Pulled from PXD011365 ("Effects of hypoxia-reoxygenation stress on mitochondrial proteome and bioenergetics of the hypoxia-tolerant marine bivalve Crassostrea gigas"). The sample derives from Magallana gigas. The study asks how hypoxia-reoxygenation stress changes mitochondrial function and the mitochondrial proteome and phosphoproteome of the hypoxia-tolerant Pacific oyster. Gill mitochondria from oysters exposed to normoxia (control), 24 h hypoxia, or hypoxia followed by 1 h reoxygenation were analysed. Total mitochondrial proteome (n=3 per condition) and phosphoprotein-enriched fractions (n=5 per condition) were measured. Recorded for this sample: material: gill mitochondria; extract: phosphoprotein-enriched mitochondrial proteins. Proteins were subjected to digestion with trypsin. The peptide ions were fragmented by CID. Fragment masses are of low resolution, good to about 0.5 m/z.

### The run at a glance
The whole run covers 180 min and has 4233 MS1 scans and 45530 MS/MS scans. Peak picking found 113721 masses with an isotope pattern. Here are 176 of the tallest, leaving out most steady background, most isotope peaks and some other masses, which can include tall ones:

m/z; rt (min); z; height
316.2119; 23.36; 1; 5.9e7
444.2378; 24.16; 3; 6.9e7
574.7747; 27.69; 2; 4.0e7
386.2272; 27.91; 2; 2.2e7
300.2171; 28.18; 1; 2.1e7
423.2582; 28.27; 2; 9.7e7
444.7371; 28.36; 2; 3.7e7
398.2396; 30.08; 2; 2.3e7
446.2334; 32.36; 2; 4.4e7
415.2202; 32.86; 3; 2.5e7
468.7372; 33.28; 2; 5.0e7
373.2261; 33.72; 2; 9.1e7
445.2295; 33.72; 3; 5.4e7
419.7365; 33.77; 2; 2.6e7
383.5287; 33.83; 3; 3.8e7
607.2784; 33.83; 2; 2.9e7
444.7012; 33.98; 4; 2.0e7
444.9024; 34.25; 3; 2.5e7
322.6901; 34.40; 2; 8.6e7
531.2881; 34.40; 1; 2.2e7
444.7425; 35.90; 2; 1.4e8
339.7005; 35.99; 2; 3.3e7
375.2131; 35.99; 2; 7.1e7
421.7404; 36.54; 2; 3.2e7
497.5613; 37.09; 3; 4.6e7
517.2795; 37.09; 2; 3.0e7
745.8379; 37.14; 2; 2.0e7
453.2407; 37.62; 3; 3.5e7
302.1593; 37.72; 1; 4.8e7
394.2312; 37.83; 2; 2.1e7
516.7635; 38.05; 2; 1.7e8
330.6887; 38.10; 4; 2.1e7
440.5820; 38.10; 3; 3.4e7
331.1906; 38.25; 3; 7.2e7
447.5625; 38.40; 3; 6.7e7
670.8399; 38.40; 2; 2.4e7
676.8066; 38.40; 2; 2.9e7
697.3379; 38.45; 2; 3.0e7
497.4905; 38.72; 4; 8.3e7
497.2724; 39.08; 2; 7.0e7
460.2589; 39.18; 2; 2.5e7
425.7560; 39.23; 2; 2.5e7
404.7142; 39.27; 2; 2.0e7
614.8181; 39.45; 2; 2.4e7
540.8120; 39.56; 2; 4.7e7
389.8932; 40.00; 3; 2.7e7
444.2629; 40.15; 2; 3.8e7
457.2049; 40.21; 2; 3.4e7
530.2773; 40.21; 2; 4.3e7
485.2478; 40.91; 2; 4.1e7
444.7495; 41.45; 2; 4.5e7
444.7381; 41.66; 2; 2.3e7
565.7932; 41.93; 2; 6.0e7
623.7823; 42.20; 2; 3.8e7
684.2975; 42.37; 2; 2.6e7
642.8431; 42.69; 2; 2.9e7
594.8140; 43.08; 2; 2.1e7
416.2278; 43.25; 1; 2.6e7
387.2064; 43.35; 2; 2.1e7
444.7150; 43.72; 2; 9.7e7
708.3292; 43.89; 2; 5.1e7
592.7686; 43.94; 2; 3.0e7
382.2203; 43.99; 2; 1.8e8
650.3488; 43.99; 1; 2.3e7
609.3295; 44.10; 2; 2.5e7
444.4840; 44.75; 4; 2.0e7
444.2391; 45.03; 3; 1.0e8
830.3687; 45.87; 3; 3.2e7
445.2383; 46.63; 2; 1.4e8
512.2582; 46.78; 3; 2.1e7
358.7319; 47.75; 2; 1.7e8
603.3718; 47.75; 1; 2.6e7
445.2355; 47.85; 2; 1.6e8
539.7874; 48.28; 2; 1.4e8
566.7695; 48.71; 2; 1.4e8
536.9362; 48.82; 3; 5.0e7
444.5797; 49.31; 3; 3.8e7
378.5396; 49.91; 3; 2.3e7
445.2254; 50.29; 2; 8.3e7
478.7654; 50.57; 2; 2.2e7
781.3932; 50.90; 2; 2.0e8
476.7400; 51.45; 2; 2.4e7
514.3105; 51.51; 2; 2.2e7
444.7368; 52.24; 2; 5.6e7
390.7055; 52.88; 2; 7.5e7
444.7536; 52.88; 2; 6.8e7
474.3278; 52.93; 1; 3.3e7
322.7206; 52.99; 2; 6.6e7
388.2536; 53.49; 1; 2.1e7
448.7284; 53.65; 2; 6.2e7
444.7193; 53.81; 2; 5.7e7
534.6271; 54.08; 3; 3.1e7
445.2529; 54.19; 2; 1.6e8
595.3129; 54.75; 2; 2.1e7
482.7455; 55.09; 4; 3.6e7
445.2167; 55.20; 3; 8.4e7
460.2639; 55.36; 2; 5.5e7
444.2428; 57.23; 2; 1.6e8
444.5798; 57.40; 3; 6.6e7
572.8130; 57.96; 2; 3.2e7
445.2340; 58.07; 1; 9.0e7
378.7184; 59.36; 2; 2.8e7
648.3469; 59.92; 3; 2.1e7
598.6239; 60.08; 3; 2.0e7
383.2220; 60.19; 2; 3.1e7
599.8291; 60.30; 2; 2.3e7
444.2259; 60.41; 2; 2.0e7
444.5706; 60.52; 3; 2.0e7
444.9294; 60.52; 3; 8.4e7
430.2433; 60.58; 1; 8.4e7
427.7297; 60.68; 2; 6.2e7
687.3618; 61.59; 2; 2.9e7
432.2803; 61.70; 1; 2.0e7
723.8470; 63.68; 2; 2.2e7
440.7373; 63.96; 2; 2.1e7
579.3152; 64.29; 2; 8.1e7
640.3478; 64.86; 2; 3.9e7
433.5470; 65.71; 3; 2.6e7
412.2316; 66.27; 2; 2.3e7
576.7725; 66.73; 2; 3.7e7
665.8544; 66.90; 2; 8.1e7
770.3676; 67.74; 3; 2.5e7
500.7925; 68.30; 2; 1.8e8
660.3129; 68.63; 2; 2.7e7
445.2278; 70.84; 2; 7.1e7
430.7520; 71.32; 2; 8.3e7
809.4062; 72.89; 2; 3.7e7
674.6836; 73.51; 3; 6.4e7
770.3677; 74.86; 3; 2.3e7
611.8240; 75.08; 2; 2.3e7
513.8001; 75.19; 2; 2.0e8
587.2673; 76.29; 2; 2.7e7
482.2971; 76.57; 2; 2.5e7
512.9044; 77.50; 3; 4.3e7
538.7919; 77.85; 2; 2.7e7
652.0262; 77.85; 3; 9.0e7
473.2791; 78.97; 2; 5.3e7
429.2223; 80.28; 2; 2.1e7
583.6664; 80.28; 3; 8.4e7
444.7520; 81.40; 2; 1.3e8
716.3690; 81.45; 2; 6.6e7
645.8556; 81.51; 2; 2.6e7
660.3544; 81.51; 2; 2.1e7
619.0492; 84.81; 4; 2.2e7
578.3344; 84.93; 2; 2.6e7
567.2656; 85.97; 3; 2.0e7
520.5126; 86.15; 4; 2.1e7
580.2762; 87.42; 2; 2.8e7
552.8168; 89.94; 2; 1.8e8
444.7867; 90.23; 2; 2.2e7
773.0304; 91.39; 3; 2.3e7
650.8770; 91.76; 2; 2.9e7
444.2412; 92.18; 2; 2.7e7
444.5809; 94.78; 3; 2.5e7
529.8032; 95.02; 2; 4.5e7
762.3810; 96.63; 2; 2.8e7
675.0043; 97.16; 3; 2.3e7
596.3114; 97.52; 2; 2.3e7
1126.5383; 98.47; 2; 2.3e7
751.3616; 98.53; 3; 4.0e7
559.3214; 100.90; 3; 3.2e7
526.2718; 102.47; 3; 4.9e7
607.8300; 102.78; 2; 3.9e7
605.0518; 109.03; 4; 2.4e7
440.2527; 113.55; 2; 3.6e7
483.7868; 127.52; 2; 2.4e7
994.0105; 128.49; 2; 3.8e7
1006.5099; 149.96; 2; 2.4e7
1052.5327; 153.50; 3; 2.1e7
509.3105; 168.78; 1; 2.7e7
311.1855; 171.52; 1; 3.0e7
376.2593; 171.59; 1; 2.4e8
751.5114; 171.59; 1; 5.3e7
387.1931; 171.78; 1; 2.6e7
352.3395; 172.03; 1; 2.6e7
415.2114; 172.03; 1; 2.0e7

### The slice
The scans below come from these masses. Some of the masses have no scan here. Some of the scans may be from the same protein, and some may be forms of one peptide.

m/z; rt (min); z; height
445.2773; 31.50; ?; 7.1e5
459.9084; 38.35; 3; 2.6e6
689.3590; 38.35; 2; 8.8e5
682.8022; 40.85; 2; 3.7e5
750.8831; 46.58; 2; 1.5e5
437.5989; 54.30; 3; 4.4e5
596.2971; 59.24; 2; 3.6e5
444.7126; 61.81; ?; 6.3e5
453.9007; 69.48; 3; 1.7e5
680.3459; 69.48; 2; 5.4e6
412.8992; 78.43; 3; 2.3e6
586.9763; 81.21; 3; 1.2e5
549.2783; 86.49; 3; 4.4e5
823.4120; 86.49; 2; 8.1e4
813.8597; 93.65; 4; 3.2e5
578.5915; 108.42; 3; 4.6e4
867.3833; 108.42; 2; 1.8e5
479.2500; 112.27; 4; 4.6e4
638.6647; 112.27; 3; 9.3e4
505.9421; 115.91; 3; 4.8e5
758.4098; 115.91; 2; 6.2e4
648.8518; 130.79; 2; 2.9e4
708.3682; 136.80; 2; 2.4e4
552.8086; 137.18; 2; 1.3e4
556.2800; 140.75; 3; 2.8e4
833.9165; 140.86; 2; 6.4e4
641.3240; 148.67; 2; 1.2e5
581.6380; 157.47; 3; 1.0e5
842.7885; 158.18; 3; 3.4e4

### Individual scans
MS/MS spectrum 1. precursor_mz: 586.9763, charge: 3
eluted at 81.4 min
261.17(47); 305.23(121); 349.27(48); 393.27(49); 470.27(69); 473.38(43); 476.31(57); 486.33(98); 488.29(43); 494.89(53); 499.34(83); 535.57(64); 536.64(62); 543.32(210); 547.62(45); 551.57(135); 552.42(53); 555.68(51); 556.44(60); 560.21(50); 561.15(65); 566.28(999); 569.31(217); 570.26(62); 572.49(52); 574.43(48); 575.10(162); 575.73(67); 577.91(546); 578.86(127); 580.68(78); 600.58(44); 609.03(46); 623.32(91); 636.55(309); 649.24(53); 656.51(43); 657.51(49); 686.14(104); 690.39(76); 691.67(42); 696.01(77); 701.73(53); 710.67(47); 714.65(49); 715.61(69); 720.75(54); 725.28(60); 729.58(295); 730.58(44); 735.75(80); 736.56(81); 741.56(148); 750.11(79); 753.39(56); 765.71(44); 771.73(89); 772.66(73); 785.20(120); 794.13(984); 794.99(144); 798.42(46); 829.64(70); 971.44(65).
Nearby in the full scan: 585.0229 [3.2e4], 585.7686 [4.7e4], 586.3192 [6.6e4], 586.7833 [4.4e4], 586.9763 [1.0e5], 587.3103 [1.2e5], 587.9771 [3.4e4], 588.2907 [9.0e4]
Possible identities:
#1 TAESVGIDKSDIPDLAK (99%)
Labelled peaks: [(470.27, "b5-H2O"), (488.29, "b5"), (494.89, "b10^2"), (543.32, "y5"), (551.57, "y10^2"), (636.55, "y12^2"), (656.51, "y6"), (657.51, "b13^2"), (686.14, "y13^2"), (729.58, "y14^2"), (753.39, "y7-H2O"), (771.73, "b15^2"), (794.13, "y15^2"), (829.64, "y16^2")]

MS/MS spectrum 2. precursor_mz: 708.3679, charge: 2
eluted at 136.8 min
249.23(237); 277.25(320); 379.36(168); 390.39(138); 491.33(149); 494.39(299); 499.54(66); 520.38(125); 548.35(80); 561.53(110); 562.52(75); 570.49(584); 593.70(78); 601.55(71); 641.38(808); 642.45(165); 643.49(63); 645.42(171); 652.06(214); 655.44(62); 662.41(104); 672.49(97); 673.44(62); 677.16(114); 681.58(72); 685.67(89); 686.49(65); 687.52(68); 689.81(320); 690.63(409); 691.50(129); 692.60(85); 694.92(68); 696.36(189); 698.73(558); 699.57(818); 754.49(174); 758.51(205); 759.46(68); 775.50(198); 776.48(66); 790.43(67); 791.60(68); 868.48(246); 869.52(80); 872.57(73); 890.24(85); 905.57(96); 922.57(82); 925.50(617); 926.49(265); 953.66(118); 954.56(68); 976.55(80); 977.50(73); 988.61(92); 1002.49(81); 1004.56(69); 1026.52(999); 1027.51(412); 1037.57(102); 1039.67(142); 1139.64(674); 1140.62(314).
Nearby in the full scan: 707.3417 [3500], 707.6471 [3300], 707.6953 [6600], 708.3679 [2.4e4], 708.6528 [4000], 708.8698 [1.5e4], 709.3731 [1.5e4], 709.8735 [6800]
Possible identities:
#1 IYITGNIFDFGR (99%)
Labelled peaks: [(249.23, "a2"), (277.25, "b2"), (379.36, "y3"), (390.39, "b3"), (491.33, "b4"), (494.39, "y4"), (520.38, "a5"), (548.35, "b5"), (561.53, "y10-H2O^2"), (570.49, "y10^2"), (641.38, "y5"), (642.45, "y5+i"), (645.42, "b6-NH3"), (652.06, "y11^2"), (662.41, "b6"), (699.57, "prec-H2O^2"), (754.49, "y6"), (758.51, "b7-NH3"), (759.46, "b7-NH3+i"), (775.50, "b7"), (776.48, "b7+i"), (868.48, "y7"), (869.52, "y7+i"), (905.57, "b8-NH3"), (922.57, "b8"), (925.50, "y8"), (926.49, "y8+i"), (1026.52, "y9"), (1027.51, "y9+i"), (1037.57, "b9"), (1139.64, "y10"), (1140.62, "y10+i")]

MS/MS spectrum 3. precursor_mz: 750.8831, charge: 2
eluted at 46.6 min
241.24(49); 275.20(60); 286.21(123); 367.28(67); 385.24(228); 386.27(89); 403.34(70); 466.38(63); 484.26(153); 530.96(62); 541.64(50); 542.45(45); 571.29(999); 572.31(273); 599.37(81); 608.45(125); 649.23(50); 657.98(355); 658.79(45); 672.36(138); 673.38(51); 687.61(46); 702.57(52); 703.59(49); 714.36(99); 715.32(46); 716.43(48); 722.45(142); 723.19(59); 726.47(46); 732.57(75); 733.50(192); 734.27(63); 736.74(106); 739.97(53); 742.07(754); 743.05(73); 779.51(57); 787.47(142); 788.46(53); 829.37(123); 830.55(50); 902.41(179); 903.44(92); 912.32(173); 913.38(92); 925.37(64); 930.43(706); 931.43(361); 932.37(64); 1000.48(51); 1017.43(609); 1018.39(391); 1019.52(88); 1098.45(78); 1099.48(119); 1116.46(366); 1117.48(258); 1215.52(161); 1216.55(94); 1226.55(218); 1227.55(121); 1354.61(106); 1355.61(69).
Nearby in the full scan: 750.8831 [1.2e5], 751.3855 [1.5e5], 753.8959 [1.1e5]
Possible identities: none found

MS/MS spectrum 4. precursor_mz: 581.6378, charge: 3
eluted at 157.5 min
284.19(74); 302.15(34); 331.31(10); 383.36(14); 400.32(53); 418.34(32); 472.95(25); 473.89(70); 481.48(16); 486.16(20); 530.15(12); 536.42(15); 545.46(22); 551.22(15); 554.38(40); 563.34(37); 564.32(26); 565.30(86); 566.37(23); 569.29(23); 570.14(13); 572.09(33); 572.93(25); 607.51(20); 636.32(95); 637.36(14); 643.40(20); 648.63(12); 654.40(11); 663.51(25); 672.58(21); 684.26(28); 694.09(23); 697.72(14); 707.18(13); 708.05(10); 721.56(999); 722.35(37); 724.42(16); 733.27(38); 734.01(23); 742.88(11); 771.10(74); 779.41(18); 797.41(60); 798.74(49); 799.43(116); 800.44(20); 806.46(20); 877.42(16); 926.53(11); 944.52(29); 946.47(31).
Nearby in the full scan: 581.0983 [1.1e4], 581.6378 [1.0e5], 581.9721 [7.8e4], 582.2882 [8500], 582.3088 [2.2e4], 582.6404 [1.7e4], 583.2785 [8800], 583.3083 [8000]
Possible identities:
#1 DSVPVADIFYAFSALK (99%)
Labelled peaks: [(284.19, "b3-H2O"), (302.15, "b3"), (418.34, "y4"), (473.89, "y8^2"), (554.38, "b10^2"), (565.30, "y5"), (566.37, "y5+i"), (569.29, "b6"), (636.32, "y6"), (637.36, "y6+i"), (663.51, "b12^2"), (684.26, "b7"), (721.56, "y13^2"), (771.10, "y14^2"), (797.41, "b8"), (799.43, "y7"), (800.44, "y7+i"), (944.52, "b9"), (946.47, "y8")]

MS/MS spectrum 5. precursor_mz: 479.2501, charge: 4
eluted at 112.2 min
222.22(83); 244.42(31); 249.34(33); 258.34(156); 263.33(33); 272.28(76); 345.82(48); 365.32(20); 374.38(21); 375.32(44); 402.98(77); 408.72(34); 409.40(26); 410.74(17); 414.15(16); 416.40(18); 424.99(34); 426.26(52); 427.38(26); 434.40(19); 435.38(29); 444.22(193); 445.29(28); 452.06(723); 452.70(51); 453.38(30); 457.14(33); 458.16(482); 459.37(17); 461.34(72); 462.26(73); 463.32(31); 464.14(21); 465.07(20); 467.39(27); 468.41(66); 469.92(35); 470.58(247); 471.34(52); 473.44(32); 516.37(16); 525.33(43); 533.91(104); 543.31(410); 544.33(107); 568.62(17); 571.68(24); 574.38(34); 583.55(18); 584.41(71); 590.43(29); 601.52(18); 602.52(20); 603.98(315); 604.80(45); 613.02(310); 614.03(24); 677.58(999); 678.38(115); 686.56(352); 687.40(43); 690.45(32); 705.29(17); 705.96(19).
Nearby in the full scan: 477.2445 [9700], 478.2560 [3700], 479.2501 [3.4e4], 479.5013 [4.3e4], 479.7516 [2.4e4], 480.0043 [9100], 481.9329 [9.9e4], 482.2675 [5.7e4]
Possible identities:
#1 KIDSVFGTMADFDALRK (99%)
Labelled peaks: [(444.22, "b4"), (445.29, "b4+i"), (458.16, "y12^3"), (533.91, "y9^2"), (543.31, "b5"), (544.33, "b5+i"), (613.02, "y11^2"), (686.56, "y12^2"), (690.45, "b6")]

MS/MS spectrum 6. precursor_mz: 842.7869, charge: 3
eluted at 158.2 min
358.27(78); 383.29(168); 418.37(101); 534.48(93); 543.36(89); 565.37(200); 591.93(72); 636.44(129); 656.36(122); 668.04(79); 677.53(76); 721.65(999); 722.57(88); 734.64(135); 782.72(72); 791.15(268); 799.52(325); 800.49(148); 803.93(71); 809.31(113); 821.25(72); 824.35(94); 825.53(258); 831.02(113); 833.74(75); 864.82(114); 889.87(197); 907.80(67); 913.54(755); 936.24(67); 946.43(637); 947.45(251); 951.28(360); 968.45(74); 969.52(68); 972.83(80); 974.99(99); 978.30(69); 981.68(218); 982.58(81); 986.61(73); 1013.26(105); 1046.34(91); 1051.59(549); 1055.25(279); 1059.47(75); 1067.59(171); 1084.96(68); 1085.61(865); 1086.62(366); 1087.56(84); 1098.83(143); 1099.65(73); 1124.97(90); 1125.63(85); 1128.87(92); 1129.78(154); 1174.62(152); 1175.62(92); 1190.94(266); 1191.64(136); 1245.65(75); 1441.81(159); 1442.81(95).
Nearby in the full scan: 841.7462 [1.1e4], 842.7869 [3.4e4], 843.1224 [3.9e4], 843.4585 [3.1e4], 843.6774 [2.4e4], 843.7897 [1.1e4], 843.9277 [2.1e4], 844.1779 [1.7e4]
Compared with scan 4, the neutral mass is about 783.45 Da heavier. Shared peaks include that scan's y4, y5, y6, y7, y8 and y13^2. Moved by the same mass, divided by the ion's charge: scan 4's b12^2 to 1055.25 (b19^2 here).
Possible identities:
#1 [Carbamidomethyl]-VLSDAIKDSVPVADIFYAFSALK (70%)
#2 other (30%)
Labelled peaks: [(418.37, "y4"), (543.36, "b5 or b10^2"), (565.37, "y5"), (591.93, "b11^2"), (636.44, "y6"), (656.36, "b6"), (668.04, "b13-H2O^2"), (721.65, "y13^2"), (734.64, "b14^2"), (791.15, "b15^2"), (799.52, "y7"), (800.49, "y7+i"), (864.82, "b16^2"), (936.24, "y17^2"), (946.43, "y8"), (947.45, "y8+i"), (968.45, "b9-H2O"), (981.68, "b18^2"), (986.61, "b9"), (1055.25, "b19^2"), (1059.47, "y9"), (1067.59, "b10-H2O"), (1085.61, "b10 or y20^2"), (1098.83, "b20^2"), (1174.62, "y10"), (1175.62, "y10+i"), (1190.94, "b22^2"), (1245.65, "y11"), (1441.81, "y13"), (1442.81, "y13+i")]

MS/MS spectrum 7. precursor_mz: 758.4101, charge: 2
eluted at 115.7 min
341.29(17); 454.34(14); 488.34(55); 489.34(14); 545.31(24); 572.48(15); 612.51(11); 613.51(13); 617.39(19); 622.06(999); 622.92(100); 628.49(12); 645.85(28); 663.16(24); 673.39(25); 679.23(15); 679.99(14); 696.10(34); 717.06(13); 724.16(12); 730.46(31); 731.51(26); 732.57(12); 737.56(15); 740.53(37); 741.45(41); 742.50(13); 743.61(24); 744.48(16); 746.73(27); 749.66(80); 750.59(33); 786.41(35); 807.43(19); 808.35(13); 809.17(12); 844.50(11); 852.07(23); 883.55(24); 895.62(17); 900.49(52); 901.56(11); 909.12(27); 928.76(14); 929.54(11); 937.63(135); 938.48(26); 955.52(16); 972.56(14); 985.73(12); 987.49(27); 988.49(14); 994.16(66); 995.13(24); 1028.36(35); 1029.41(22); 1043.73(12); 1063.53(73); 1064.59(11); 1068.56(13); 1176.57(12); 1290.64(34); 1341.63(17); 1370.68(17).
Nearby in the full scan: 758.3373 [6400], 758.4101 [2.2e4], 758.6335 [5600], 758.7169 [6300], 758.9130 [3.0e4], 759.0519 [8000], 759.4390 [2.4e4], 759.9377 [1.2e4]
Possible identities:
#1 SADVRQELESILR (99%)
Labelled peaks: [(488.34, "y4"), (489.34, "y4+i"), (622.06, "y10^2"), (730.46, "y6"), (749.66, "prec-H2O^2"), (786.41, "b7"), (987.49, "y8"), (988.49, "y8+i")]

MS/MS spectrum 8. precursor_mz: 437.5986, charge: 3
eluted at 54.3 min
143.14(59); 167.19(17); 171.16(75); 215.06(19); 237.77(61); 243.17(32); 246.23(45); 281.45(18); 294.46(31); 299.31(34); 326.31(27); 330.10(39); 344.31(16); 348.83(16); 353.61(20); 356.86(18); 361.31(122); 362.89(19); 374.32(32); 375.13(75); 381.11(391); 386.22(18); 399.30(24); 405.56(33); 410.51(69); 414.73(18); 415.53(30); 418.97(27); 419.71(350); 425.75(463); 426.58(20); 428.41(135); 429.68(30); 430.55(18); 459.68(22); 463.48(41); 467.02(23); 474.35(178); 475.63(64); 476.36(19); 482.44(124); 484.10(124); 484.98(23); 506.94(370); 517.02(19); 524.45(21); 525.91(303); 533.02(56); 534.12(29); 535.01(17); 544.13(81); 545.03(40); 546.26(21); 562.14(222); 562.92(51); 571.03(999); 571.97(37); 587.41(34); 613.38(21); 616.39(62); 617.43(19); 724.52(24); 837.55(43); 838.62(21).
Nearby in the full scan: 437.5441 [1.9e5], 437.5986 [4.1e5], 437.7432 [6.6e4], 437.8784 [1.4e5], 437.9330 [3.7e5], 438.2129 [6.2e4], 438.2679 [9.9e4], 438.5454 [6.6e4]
Possible identities:
#1 GLQSKPLLIDAR (99%)
Labelled peaks: [(143.14, "a2"), (171.16, "b2"), (246.23, "y2"), (299.31, "b3"), (361.31, "y3"), (381.11, "y10^3"), (386.22, "b4"), (399.30, "y7^2"), (419.71, "b8^2"), (463.48, "y8^2"), (474.35, "y4"), (506.94, "y9^2"), (562.14, "y10-H2O^2"), (571.03, "y10^2"), (587.41, "y5"), (724.52, "b7"), (837.55, "b8"), (838.62, "b8+i")]

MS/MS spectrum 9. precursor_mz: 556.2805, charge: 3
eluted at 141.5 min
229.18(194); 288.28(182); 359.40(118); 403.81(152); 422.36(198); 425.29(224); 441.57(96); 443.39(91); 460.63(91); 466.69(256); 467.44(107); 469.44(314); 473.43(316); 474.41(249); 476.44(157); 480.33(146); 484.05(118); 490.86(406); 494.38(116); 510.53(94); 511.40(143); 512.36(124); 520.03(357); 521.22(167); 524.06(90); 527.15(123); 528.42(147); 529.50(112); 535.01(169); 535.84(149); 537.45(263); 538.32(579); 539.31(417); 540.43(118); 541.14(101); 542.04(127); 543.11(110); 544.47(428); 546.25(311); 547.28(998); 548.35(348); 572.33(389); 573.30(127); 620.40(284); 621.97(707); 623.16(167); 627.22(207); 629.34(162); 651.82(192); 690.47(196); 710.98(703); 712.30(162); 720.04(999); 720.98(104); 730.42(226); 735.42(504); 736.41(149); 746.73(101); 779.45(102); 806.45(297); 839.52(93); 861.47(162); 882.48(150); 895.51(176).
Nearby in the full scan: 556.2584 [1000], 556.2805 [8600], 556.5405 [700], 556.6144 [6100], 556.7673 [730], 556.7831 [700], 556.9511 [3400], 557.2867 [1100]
Possible identities:
#1 IDPVFGTMADFNALR (99%)
Labelled peaks: [(229.18, "b2"), (288.28, "y2"), (403.81, "y7^2"), (425.29, "b4"), (466.69, "b9^2"), (469.44, "y8^2"), (473.43, "y4"), (520.03, "y9^2"), (572.33, "b5"), (573.30, "b5+i"), (620.40, "y5"), (621.97, "y11^2"), (629.34, "b6"), (690.47, "b13^2"), (720.04, "y13^2"), (730.42, "b7"), (735.42, "y6"), (736.41, "y6+i"), (806.45, "y7"), (861.47, "b8")]

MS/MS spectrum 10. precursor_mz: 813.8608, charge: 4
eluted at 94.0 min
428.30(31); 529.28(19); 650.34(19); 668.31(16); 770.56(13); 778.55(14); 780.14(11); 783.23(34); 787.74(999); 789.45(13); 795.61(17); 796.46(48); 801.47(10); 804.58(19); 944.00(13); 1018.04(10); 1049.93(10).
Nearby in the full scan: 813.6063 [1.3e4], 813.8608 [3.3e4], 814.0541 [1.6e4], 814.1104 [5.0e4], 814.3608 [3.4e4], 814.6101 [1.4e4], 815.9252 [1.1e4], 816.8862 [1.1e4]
Possible identities: not identified

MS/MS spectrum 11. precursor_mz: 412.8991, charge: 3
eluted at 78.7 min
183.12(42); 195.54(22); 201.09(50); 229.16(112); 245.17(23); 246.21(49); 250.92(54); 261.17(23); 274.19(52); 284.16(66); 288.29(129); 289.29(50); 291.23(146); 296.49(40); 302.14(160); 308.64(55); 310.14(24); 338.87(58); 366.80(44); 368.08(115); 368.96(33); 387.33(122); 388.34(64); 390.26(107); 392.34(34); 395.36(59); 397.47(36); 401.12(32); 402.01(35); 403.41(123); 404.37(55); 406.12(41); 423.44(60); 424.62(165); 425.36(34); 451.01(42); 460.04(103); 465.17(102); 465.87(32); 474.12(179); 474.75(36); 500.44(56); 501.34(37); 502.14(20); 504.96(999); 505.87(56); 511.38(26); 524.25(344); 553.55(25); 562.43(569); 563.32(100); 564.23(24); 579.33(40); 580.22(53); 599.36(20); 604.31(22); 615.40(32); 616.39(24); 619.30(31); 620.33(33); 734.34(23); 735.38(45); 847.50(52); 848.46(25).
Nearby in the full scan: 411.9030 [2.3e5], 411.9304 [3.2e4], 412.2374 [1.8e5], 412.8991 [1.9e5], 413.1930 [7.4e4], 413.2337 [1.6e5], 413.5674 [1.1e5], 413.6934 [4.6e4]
Possible identities:
#1 LDYLKDVVGSK (99%)
Labelled peaks: [(229.16, "b2"), (291.23, "y3"), (390.26, "y4"), (392.34, "b3"), (423.44, "y8^2"), (424.62, "b7^2"), (465.17, "b8-H2O^2 or b8-NH3^2"), (474.12, "b8^2"), (504.96, "y9^2"), (562.43, "y10^2"), (604.31, "y6"), (847.50, "b7"), (848.46, "b7+i")]

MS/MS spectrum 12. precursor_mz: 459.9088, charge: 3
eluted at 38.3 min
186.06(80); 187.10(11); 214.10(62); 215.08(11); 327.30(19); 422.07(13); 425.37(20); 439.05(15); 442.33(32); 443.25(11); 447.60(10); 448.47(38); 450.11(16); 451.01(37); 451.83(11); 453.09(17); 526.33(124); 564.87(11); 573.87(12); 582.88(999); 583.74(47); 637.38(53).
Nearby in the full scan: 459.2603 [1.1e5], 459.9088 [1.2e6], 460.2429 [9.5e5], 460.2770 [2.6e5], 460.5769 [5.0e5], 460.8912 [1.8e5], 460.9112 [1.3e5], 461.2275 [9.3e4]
Possible identities:
#1 NVLESYNTKPGR (90%)
Labelled peaks: [(186.06, "a2"), (526.33, "y9^2 or b5-NH3"), (582.88, "y10^2")]

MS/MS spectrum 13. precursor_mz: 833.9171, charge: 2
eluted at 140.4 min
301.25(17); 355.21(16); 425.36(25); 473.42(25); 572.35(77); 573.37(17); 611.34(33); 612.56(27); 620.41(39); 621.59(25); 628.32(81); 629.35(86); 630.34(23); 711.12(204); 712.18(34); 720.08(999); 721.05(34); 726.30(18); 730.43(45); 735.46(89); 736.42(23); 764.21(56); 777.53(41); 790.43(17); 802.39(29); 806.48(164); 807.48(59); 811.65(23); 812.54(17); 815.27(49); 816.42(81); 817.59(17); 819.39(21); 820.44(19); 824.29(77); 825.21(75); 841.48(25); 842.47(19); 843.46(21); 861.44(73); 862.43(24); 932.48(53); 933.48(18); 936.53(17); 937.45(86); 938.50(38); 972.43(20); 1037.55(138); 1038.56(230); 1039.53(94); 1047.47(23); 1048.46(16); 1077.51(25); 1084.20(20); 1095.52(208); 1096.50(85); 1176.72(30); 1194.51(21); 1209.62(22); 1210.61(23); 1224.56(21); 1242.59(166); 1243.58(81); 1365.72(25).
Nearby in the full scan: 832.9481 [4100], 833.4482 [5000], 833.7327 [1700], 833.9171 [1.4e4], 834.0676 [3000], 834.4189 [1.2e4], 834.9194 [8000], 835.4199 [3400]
Same neutral mass as scan 9, in a different charge state. Shared peaks include scan 9's b6, b7, b8, y4, y5, y6, y7 and y13^2.
Possible identities:
#1 IDPVFGTMADFNALR (99%)
Labelled peaks: [(425.36, "b4"), (473.42, "y4"), (572.35, "b5"), (573.37, "b5+i"), (611.34, "b6-H2O"), (620.41, "y5"), (629.35, "b6"), (630.34, "b6+i"), (711.12, "y13-H2O^2"), (720.08, "y13^2"), (730.43, "b7"), (735.46, "y6"), (736.42, "y6+i"), (777.53, "y14^2"), (806.48, "y7"), (807.48, "y7+i"), (843.46, "b8-H2O"), (861.44, "b8"), (862.43, "b8+i"), (932.48, "b9"), (933.48, "b9+i"), (937.45, "y8"), (938.50, "y8+i"), (1038.56, "y9"), (1039.53, "y9+i"), (1047.47, "b10"), (1048.46, "b10+i"), (1077.51, "y10-H2O"), (1095.52, "y10"), (1096.50, "y10+i"), (1194.51, "b11"), (1224.56, "y11-H2O"), (1242.59, "y11"), (1243.58, "y11+i")]

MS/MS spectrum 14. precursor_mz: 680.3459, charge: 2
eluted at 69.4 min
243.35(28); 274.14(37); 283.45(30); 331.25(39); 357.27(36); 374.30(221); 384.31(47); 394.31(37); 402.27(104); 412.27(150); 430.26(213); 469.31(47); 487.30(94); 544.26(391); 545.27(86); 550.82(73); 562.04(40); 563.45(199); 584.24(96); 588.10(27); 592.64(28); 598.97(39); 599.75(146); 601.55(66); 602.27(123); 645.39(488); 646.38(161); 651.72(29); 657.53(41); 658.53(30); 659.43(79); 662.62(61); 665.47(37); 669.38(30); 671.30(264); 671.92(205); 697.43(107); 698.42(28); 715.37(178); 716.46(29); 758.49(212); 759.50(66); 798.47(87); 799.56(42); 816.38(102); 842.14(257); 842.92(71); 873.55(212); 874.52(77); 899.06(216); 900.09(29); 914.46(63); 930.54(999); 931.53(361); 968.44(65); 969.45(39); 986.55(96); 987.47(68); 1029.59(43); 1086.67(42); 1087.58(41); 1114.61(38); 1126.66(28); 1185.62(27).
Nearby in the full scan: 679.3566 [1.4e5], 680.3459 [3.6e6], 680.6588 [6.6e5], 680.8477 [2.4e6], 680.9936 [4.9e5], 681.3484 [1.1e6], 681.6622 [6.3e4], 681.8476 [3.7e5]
Possible identities:
#1 TGDGVGDITGIQAR (99%)
Labelled peaks: [(274.14, "b3"), (331.25, "b4"), (357.27, "y3-NH3"), (374.30, "y3"), (402.27, "a5"), (412.27, "b5-H2O"), (430.26, "b5"), (487.30, "b6 or y4"), (544.26, "y5"), (545.27, "y5+i"), (584.24, "b7-H2O"), (602.27, "b7"), (645.39, "y6"), (646.38, "y6+i"), (671.30, "prec-H2O^2"), (697.43, "b8-H2O"), (698.42, "b8-H2O+i"), (715.37, "b8"), (716.46, "b8+i"), (758.49, "y7"), (759.50, "y7+i"), (798.47, "b9-H2O"), (799.56, "b9-H2O+i"), (816.38, "b9"), (873.55, "y8"), (874.52, "y8+i"), (930.54, "y9"), (931.53, "y9+i"), (968.44, "b11-H2O"), (969.45, "b11-H2O+i"), (986.55, "b11"), (987.47, "b11+i"), (1029.59, "y10"), (1086.67, "y11"), (1114.61, "b12"), (1185.62, "b13")]

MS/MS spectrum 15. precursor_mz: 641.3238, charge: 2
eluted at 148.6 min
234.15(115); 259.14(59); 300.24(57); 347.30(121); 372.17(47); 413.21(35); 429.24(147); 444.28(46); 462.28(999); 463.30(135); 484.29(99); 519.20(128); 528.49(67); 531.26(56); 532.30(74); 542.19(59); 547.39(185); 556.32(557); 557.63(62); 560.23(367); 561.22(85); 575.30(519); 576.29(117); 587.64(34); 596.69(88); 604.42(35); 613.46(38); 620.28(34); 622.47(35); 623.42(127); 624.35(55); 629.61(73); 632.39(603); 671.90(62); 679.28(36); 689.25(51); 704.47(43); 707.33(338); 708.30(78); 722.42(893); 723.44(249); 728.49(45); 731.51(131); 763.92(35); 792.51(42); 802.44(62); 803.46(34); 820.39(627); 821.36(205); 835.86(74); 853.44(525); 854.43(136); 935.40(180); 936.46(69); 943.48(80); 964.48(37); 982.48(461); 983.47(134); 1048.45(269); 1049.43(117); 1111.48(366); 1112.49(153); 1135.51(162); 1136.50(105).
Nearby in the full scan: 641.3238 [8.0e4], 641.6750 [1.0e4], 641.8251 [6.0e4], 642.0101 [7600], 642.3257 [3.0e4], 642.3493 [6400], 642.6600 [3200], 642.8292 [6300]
Possible identities:
#1 GIEEMFLDLSK (99%)
Labelled peaks: [(234.15, "y2"), (300.24, "b3"), (347.30, "y3"), (429.24, "b4"), (444.28, "y4-H2O"), (462.28, "y4"), (463.30, "y4+i"), (532.30, "a5"), (542.19, "b5-H2O"), (547.39, "y9-H2O^2"), (556.32, "y9^2"), (560.23, "b5"), (561.22, "b5+i"), (575.30, "y5"), (576.29, "y5+i"), (632.39, "prec-H2O^2"), (679.28, "a6"), (689.25, "b6-H2O"), (704.47, "y6-H2O"), (707.33, "b6"), (708.30, "b6+i"), (722.42, "y6"), (723.44, "y6+i"), (802.44, "b7-H2O"), (803.46, "b7-H2O+i"), (820.39, "b7"), (821.36, "b7+i"), (853.44, "y7"), (854.43, "y7+i"), (935.40, "b8"), (936.46, "b8+i"), (964.48, "y8-H2O"), (982.48, "y8"), (983.47, "y8+i"), (1048.45, "b9"), (1049.43, "b9+i"), (1111.48, "y9"), (1112.49, "y9+i"), (1135.51, "b10"), (1136.50, "b10+i")]

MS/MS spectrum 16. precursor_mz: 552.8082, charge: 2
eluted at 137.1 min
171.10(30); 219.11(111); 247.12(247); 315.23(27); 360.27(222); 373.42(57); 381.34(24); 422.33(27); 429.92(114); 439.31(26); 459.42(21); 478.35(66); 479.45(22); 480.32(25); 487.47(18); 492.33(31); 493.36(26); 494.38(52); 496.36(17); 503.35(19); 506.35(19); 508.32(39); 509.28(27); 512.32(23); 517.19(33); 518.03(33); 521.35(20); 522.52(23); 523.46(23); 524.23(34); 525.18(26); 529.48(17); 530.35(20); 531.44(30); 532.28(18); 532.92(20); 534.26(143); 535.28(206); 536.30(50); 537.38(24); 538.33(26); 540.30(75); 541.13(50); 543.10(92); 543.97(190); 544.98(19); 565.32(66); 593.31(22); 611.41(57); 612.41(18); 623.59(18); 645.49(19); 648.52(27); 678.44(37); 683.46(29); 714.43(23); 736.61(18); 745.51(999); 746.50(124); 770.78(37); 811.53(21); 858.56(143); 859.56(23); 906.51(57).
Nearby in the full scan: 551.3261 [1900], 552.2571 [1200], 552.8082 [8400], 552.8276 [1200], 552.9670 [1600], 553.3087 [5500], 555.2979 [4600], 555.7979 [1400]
Possible identities:
#1 DMLPLLQFK (99%)
Labelled peaks: [(219.11, "a2"), (247.12, "b2"), (360.27, "b3"), (422.33, "y3"), (429.92, "y7^2"), (439.31, "b4-H2O"), (535.28, "y4"), (536.30, "y4+i"), (543.97, "prec-H2O^2"), (648.52, "y5"), (683.46, "b6"), (745.51, "y6"), (746.50, "y6+i"), (811.53, "b7"), (858.56, "y7"), (859.56, "y7+i")]

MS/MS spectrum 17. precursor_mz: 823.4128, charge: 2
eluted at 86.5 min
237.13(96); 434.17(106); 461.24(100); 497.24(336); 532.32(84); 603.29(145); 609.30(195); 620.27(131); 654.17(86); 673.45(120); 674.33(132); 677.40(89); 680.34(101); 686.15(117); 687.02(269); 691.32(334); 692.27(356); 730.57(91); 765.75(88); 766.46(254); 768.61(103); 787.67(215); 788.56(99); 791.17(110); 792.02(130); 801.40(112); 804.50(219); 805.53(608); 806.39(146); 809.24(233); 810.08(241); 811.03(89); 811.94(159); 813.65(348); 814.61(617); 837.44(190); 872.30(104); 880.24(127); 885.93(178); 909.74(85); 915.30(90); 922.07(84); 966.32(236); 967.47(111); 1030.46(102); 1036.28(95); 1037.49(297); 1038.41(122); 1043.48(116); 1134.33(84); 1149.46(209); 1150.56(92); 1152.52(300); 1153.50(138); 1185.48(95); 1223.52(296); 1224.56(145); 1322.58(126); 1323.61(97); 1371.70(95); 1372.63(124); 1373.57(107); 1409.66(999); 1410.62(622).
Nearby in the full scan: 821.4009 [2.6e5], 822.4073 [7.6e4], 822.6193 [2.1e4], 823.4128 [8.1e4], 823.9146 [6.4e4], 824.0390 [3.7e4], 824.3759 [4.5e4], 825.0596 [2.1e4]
Possible identities:
#1 HVSVADAEAYAASVGAK (99%)
Labelled peaks: [(237.13, "b2"), (461.24, "y5"), (532.32, "y6"), (603.29, "y7"), (609.30, "b6"), (680.34, "b7"), (766.46, "y8"), (809.24, "b8"), (814.61, "prec-H2O^2"), (837.44, "y9"), (880.24, "b9"), (966.32, "y10"), (967.47, "y10+i"), (1037.49, "y11"), (1038.41, "y11+i"), (1043.48, "b10"), (1152.52, "y12"), (1153.50, "y12+i"), (1185.48, "b12"), (1223.52, "y13"), (1224.56, "y13+i"), (1322.58, "y14"), (1323.61, "y14+i"), (1371.70, "b14"), (1409.66, "y15"), (1410.62, "y15+i")]

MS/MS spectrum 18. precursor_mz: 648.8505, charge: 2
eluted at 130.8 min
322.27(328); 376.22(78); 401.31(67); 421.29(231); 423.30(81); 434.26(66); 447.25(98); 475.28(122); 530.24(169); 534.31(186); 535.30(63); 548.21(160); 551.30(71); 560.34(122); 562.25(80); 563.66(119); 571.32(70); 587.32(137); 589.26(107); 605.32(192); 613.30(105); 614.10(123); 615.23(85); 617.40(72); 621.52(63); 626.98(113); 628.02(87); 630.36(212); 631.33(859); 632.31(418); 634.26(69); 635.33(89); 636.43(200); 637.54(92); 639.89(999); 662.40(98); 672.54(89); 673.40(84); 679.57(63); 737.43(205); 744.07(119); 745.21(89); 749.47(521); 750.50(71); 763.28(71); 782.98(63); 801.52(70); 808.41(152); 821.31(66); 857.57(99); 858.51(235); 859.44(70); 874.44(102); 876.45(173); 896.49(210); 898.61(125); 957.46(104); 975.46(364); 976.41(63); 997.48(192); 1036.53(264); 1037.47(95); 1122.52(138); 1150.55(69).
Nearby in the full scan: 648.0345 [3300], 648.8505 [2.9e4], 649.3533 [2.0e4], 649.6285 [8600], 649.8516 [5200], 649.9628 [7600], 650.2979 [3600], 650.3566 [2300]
Possible identities:
#1 GLETFSQLVFR (99%)
Labelled peaks: [(322.27, "y2"), (401.31, "b4"), (421.29, "y3"), (530.24, "b5-H2O"), (534.31, "y4"), (535.30, "y4+i"), (548.21, "b5"), (617.40, "b6-H2O"), (635.33, "b6"), (639.89, "prec-H2O^2"), (662.40, "y5"), (749.47, "y6"), (750.50, "y6+i"), (763.28, "b7"), (858.51, "b8-H2O"), (876.45, "b8"), (896.49, "y7"), (957.46, "b9-H2O"), (975.46, "b9"), (976.41, "b9+i"), (997.48, "y8"), (1122.52, "b10")]

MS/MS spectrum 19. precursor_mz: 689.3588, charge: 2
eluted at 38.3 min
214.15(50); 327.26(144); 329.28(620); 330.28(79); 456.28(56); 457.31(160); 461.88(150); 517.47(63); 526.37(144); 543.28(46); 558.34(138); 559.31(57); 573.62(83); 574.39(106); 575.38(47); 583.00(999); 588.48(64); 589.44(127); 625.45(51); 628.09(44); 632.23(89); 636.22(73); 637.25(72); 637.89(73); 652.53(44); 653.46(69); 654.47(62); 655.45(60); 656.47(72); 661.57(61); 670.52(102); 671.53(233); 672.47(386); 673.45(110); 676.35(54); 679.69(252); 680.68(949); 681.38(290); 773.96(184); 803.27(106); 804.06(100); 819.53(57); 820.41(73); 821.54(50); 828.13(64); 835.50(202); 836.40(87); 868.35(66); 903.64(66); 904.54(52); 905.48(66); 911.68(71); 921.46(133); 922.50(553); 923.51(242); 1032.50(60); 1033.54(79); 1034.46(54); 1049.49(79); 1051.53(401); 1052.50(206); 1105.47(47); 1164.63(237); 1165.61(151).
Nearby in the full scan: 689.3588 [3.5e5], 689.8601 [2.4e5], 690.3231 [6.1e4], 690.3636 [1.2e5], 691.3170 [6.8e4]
Possible identities:
#1 NVLESYNTKPGR (99%)
Labelled peaks: [(327.26, "b3"), (329.28, "y3"), (456.28, "b4"), (457.31, "y4"), (461.88, "y8^2"), (526.37, "b5-NH3 or y9^2"), (543.28, "b5"), (558.34, "y5"), (559.31, "y5+i"), (583.00, "y10^2"), (672.47, "y6"), (673.45, "y6+i"), (680.68, "prec-H2O^2"), (820.41, "b7"), (821.54, "b7+i"), (835.50, "y7"), (836.40, "y7+i"), (905.48, "y8-NH3"), (921.46, "b8"), (922.50, "y8"), (923.51, "y8+i"), (1032.50, "b9-NH3"), (1033.54, "y9-H2O"), (1049.49, "b9"), (1051.53, "y9"), (1052.50, "y9+i"), (1164.63, "y10"), (1165.61, "y10+i")]

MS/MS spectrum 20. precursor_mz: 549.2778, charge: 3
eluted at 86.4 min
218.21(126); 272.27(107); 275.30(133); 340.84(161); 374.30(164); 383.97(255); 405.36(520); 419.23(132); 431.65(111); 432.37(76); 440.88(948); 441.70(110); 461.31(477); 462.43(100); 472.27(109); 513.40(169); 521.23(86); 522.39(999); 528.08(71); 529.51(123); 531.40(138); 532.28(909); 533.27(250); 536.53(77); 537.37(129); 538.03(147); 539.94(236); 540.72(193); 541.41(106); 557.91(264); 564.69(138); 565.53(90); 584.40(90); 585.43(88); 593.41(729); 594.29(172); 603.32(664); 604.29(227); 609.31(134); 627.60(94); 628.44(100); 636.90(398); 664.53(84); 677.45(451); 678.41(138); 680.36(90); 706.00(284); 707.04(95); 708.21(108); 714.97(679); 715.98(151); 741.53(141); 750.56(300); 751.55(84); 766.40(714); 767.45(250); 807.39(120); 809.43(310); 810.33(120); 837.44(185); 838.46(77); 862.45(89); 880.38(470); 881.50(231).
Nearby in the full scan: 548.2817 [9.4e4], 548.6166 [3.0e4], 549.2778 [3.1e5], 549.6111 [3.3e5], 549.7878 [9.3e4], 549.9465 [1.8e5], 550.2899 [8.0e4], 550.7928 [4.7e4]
The same neutral mass as scan 17, at another charge and at about the same time. The peaks in common include that scan's b7, b8, b9, y5, y6, y7, y8 and y9.
Possible identities:
#1 HVSVADAEAYAASVGAK (99%)
Labelled peaks: [(218.21, "y2"), (275.30, "y3"), (340.84, "b7^2"), (374.30, "y4"), (383.97, "y8^2"), (405.36, "b8^2"), (419.23, "y9^2"), (440.88, "b9^2"), (461.31, "y5"), (462.43, "y5+i"), (513.40, "b10-H2O^2"), (522.39, "b10^2"), (532.28, "y6"), (533.27, "y6+i"), (557.91, "b11^2"), (584.40, "b12-H2O^2"), (593.41, "b12^2"), (603.32, "y7"), (604.29, "y7+i"), (609.31, "b6"), (636.90, "b13^2"), (677.45, "b14-H2O^2"), (680.36, "b7"), (714.97, "b15^2"), (741.53, "b16-H2O^2"), (750.56, "b16^2"), (766.40, "y8"), (767.45, "y8+i"), (809.43, "b8"), (810.33, "b8+i"), (837.44, "y9"), (838.46, "y9+i"), (880.38, "b9"), (881.50, "b9+i")]

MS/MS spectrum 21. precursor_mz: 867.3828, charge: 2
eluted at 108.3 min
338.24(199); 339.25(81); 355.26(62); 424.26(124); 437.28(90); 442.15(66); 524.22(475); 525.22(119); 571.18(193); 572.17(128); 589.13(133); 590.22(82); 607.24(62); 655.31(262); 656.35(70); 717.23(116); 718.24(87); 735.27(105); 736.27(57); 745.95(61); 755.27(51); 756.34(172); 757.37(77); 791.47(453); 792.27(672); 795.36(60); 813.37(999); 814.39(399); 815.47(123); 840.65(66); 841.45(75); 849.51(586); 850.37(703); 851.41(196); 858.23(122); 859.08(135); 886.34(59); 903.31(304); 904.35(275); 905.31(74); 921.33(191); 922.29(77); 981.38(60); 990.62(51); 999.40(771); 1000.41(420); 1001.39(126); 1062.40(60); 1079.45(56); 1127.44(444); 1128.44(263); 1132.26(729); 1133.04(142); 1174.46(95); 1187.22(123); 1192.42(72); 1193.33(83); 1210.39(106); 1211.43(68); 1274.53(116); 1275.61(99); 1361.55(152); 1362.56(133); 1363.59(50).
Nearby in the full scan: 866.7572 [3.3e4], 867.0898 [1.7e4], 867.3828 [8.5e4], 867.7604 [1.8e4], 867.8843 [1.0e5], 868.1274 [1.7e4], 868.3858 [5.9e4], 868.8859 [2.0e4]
Possible identities:
#1 ENESFQWGTMSVYR (99%)
Labelled peaks: [(338.24, "y2"), (437.28, "y3"), (442.15, "b4-H2O"), (524.22, "y4"), (525.22, "y4+i"), (589.13, "b5-H2O"), (607.24, "b5"), (655.31, "y5"), (656.35, "y5+i"), (717.23, "b6-H2O"), (735.27, "b6"), (736.27, "b6+i"), (745.95, "y12^2"), (756.34, "y6"), (757.37, "y6+i"), (795.36, "y7-H2O"), (813.37, "y7"), (814.39, "y7+i"), (858.23, "prec-H2O^2"), (903.31, "b7-H2O"), (921.33, "b7"), (922.29, "b7+i"), (981.38, "y8-H2O"), (999.40, "y8"), (1000.41, "y8+i"), (1062.40, "b9-NH3"), (1079.45, "b9"), (1127.44, "y9"), (1128.44, "y9+i"), (1192.42, "b10-H2O"), (1193.33, "b10-NH3"), (1210.39, "b10"), (1211.43, "b10+i"), (1274.53, "y10"), (1275.61, "y10+i"), (1361.55, "y11"), (1362.56, "y11+i")]

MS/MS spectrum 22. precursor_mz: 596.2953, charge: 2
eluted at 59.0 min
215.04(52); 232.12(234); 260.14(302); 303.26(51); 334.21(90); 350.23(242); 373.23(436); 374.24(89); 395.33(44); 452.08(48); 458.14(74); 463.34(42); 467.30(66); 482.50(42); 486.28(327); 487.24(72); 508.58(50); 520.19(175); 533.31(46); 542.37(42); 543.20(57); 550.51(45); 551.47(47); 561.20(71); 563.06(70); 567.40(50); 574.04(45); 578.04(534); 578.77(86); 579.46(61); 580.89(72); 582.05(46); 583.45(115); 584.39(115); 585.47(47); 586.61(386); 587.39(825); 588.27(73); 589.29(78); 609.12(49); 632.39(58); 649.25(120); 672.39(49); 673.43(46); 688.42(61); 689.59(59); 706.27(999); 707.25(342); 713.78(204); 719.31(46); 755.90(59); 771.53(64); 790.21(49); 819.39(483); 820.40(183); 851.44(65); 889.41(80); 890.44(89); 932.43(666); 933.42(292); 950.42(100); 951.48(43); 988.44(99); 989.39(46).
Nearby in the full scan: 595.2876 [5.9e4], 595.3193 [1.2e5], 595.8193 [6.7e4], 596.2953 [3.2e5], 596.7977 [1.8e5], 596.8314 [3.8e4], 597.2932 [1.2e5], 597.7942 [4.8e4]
Possible identities:
#1 C[Carbamidomethyl]VLLGEGC[Carbamidomethyl]VGK (99%)
Labelled peaks: [(232.12, "a2"), (260.14, "b2"), (303.26, "y3"), (373.23, "b3"), (374.24, "b3+i"), (463.34, "y4"), (486.28, "b4"), (487.24, "b4+i"), (520.19, "y5"), (543.20, "b5"), (587.39, "prec-H2O^2"), (649.25, "y6"), (672.39, "b6"), (706.27, "y7"), (707.25, "y7+i"), (819.39, "y8"), (820.40, "y8+i"), (889.41, "b8"), (932.43, "y9"), (933.42, "y9+i"), (988.44, "b9"), (989.39, "b9+i")]

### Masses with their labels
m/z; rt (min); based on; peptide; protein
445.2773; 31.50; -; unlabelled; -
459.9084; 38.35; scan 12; NVLESYNTKPGR; Glycosyl hydrolase family 13 catalytic domain-containing protein (A0A8W8I5U2)
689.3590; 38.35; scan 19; NVLESYNTKPGR; Glycosyl hydrolase family 13 catalytic domain-containing protein (A0A8W8I5U2)
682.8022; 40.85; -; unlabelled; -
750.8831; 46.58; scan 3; unlabelled; -
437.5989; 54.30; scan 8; GLQSKPLLIDAR; Large ribosomal subunit protein uL13 (K1RGT9)
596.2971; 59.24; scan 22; C[Carbamidomethyl]VLLGEGC[Carbamidomethyl]VGK; Ras-related protein Rab-21 (K1PDE3)
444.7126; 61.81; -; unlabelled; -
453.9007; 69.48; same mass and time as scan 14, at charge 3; TGDGVGDITGIQAR; Glycosyl hydrolase family 13 catalytic domain-containing protein (A0A8W8I5U2)
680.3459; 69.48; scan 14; TGDGVGDITGIQAR; Glycosyl hydrolase family 13 catalytic domain-containing protein (A0A8W8I5U2)
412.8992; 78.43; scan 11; LDYLKDVVGSK; Glycosyl hydrolase family 13 catalytic domain-containing protein (A0A8W8I5U2)
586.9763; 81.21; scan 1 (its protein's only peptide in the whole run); TAESVGIDKSDIPDLAK; ENTH domain-containing protein (A0A8W8J0S0) (rests on one peptide)
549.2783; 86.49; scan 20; HVSVADAEAYAASVGAK; Ras-related protein Rab-21 (K1PDE3)
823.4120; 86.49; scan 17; HVSVADAEAYAASVGAK; Ras-related protein Rab-21 (K1PDE3)
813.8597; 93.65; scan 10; unlabelled; -
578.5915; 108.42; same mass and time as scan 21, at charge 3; ENESFQWGTMSVYR; Glycosyl hydrolase family 13 catalytic domain-containing protein (A0A8W8I5U2)
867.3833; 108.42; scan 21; ENESFQWGTMSVYR; Glycosyl hydrolase family 13 catalytic domain-containing protein (A0A8W8I5U2)
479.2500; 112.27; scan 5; KIDSVFGTMADFDALRK; a variant or close relative of Glycosyl hydrolase family 13 catalytic domain-containing protein (A0A8W8I5U2)
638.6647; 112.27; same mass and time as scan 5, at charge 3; KIDSVFGTMADFDALRK; a variant or close relative of Glycosyl hydrolase family 13 catalytic domain-containing protein (A0A8W8I5U2)
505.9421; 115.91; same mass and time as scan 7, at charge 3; SADVRQELESILR; Glycosyl hydrolase family 13 catalytic domain-containing protein (A0A8W8I5U2)
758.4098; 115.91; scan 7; SADVRQELESILR; Glycosyl hydrolase family 13 catalytic domain-containing protein (A0A8W8I5U2)
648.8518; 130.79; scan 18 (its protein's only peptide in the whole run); GLETFSQLVFR; beta-N-acetylhexosaminidase (A0A8W8JUC7) (rests on one peptide)
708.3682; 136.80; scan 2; IYITGNIFDFGR; Uncharacterized protein (A0A8W8MG40)
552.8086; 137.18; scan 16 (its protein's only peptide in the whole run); DMLPLLQFK; Steryl-sulfatase (K1QC61) (rests on one peptide)
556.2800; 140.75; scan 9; IDPVFGTMADFNALR; Glycosyl hydrolase family 13 catalytic domain-containing protein (A0A8W8I5U2)
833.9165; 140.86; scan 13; IDPVFGTMADFNALR; Glycosyl hydrolase family 13 catalytic domain-containing protein (A0A8W8I5U2)
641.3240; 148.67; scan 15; GIEEMFLDLSK; Ras-related protein Rab-21 (K1PDE3)
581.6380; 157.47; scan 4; DSVPVADIFYAFSALK; Dolichyl-diphosphooligosaccharide--protein glycosyltransferase subunit 2 (K1QHM2)
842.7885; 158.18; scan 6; [Carbamidomethyl]-VLSDAIKDSVPVADIFYAFSALK (uncertain); Dolichyl-diphosphooligosaccharide--protein glycosyltransferase subunit 2 (K1QHM2), if the peptide is right

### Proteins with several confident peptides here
- Scans 5, 7, 9, 11, 12, 13, 14, 19 and 21: 7 peptides of Glycosyl hydrolase family 13 catalytic domain-containing protein (A0A8W8I5U2, Magallana gigas) or of its close relatives.
- Scans 15, 17, 20 and 22: 3 peptides of Ras-related protein Rab-21 (CGI_10008385, K1PDE3, Magallana gigas). These scans cover residues 13-23, 132-148 and 159-169 of its 208 residues.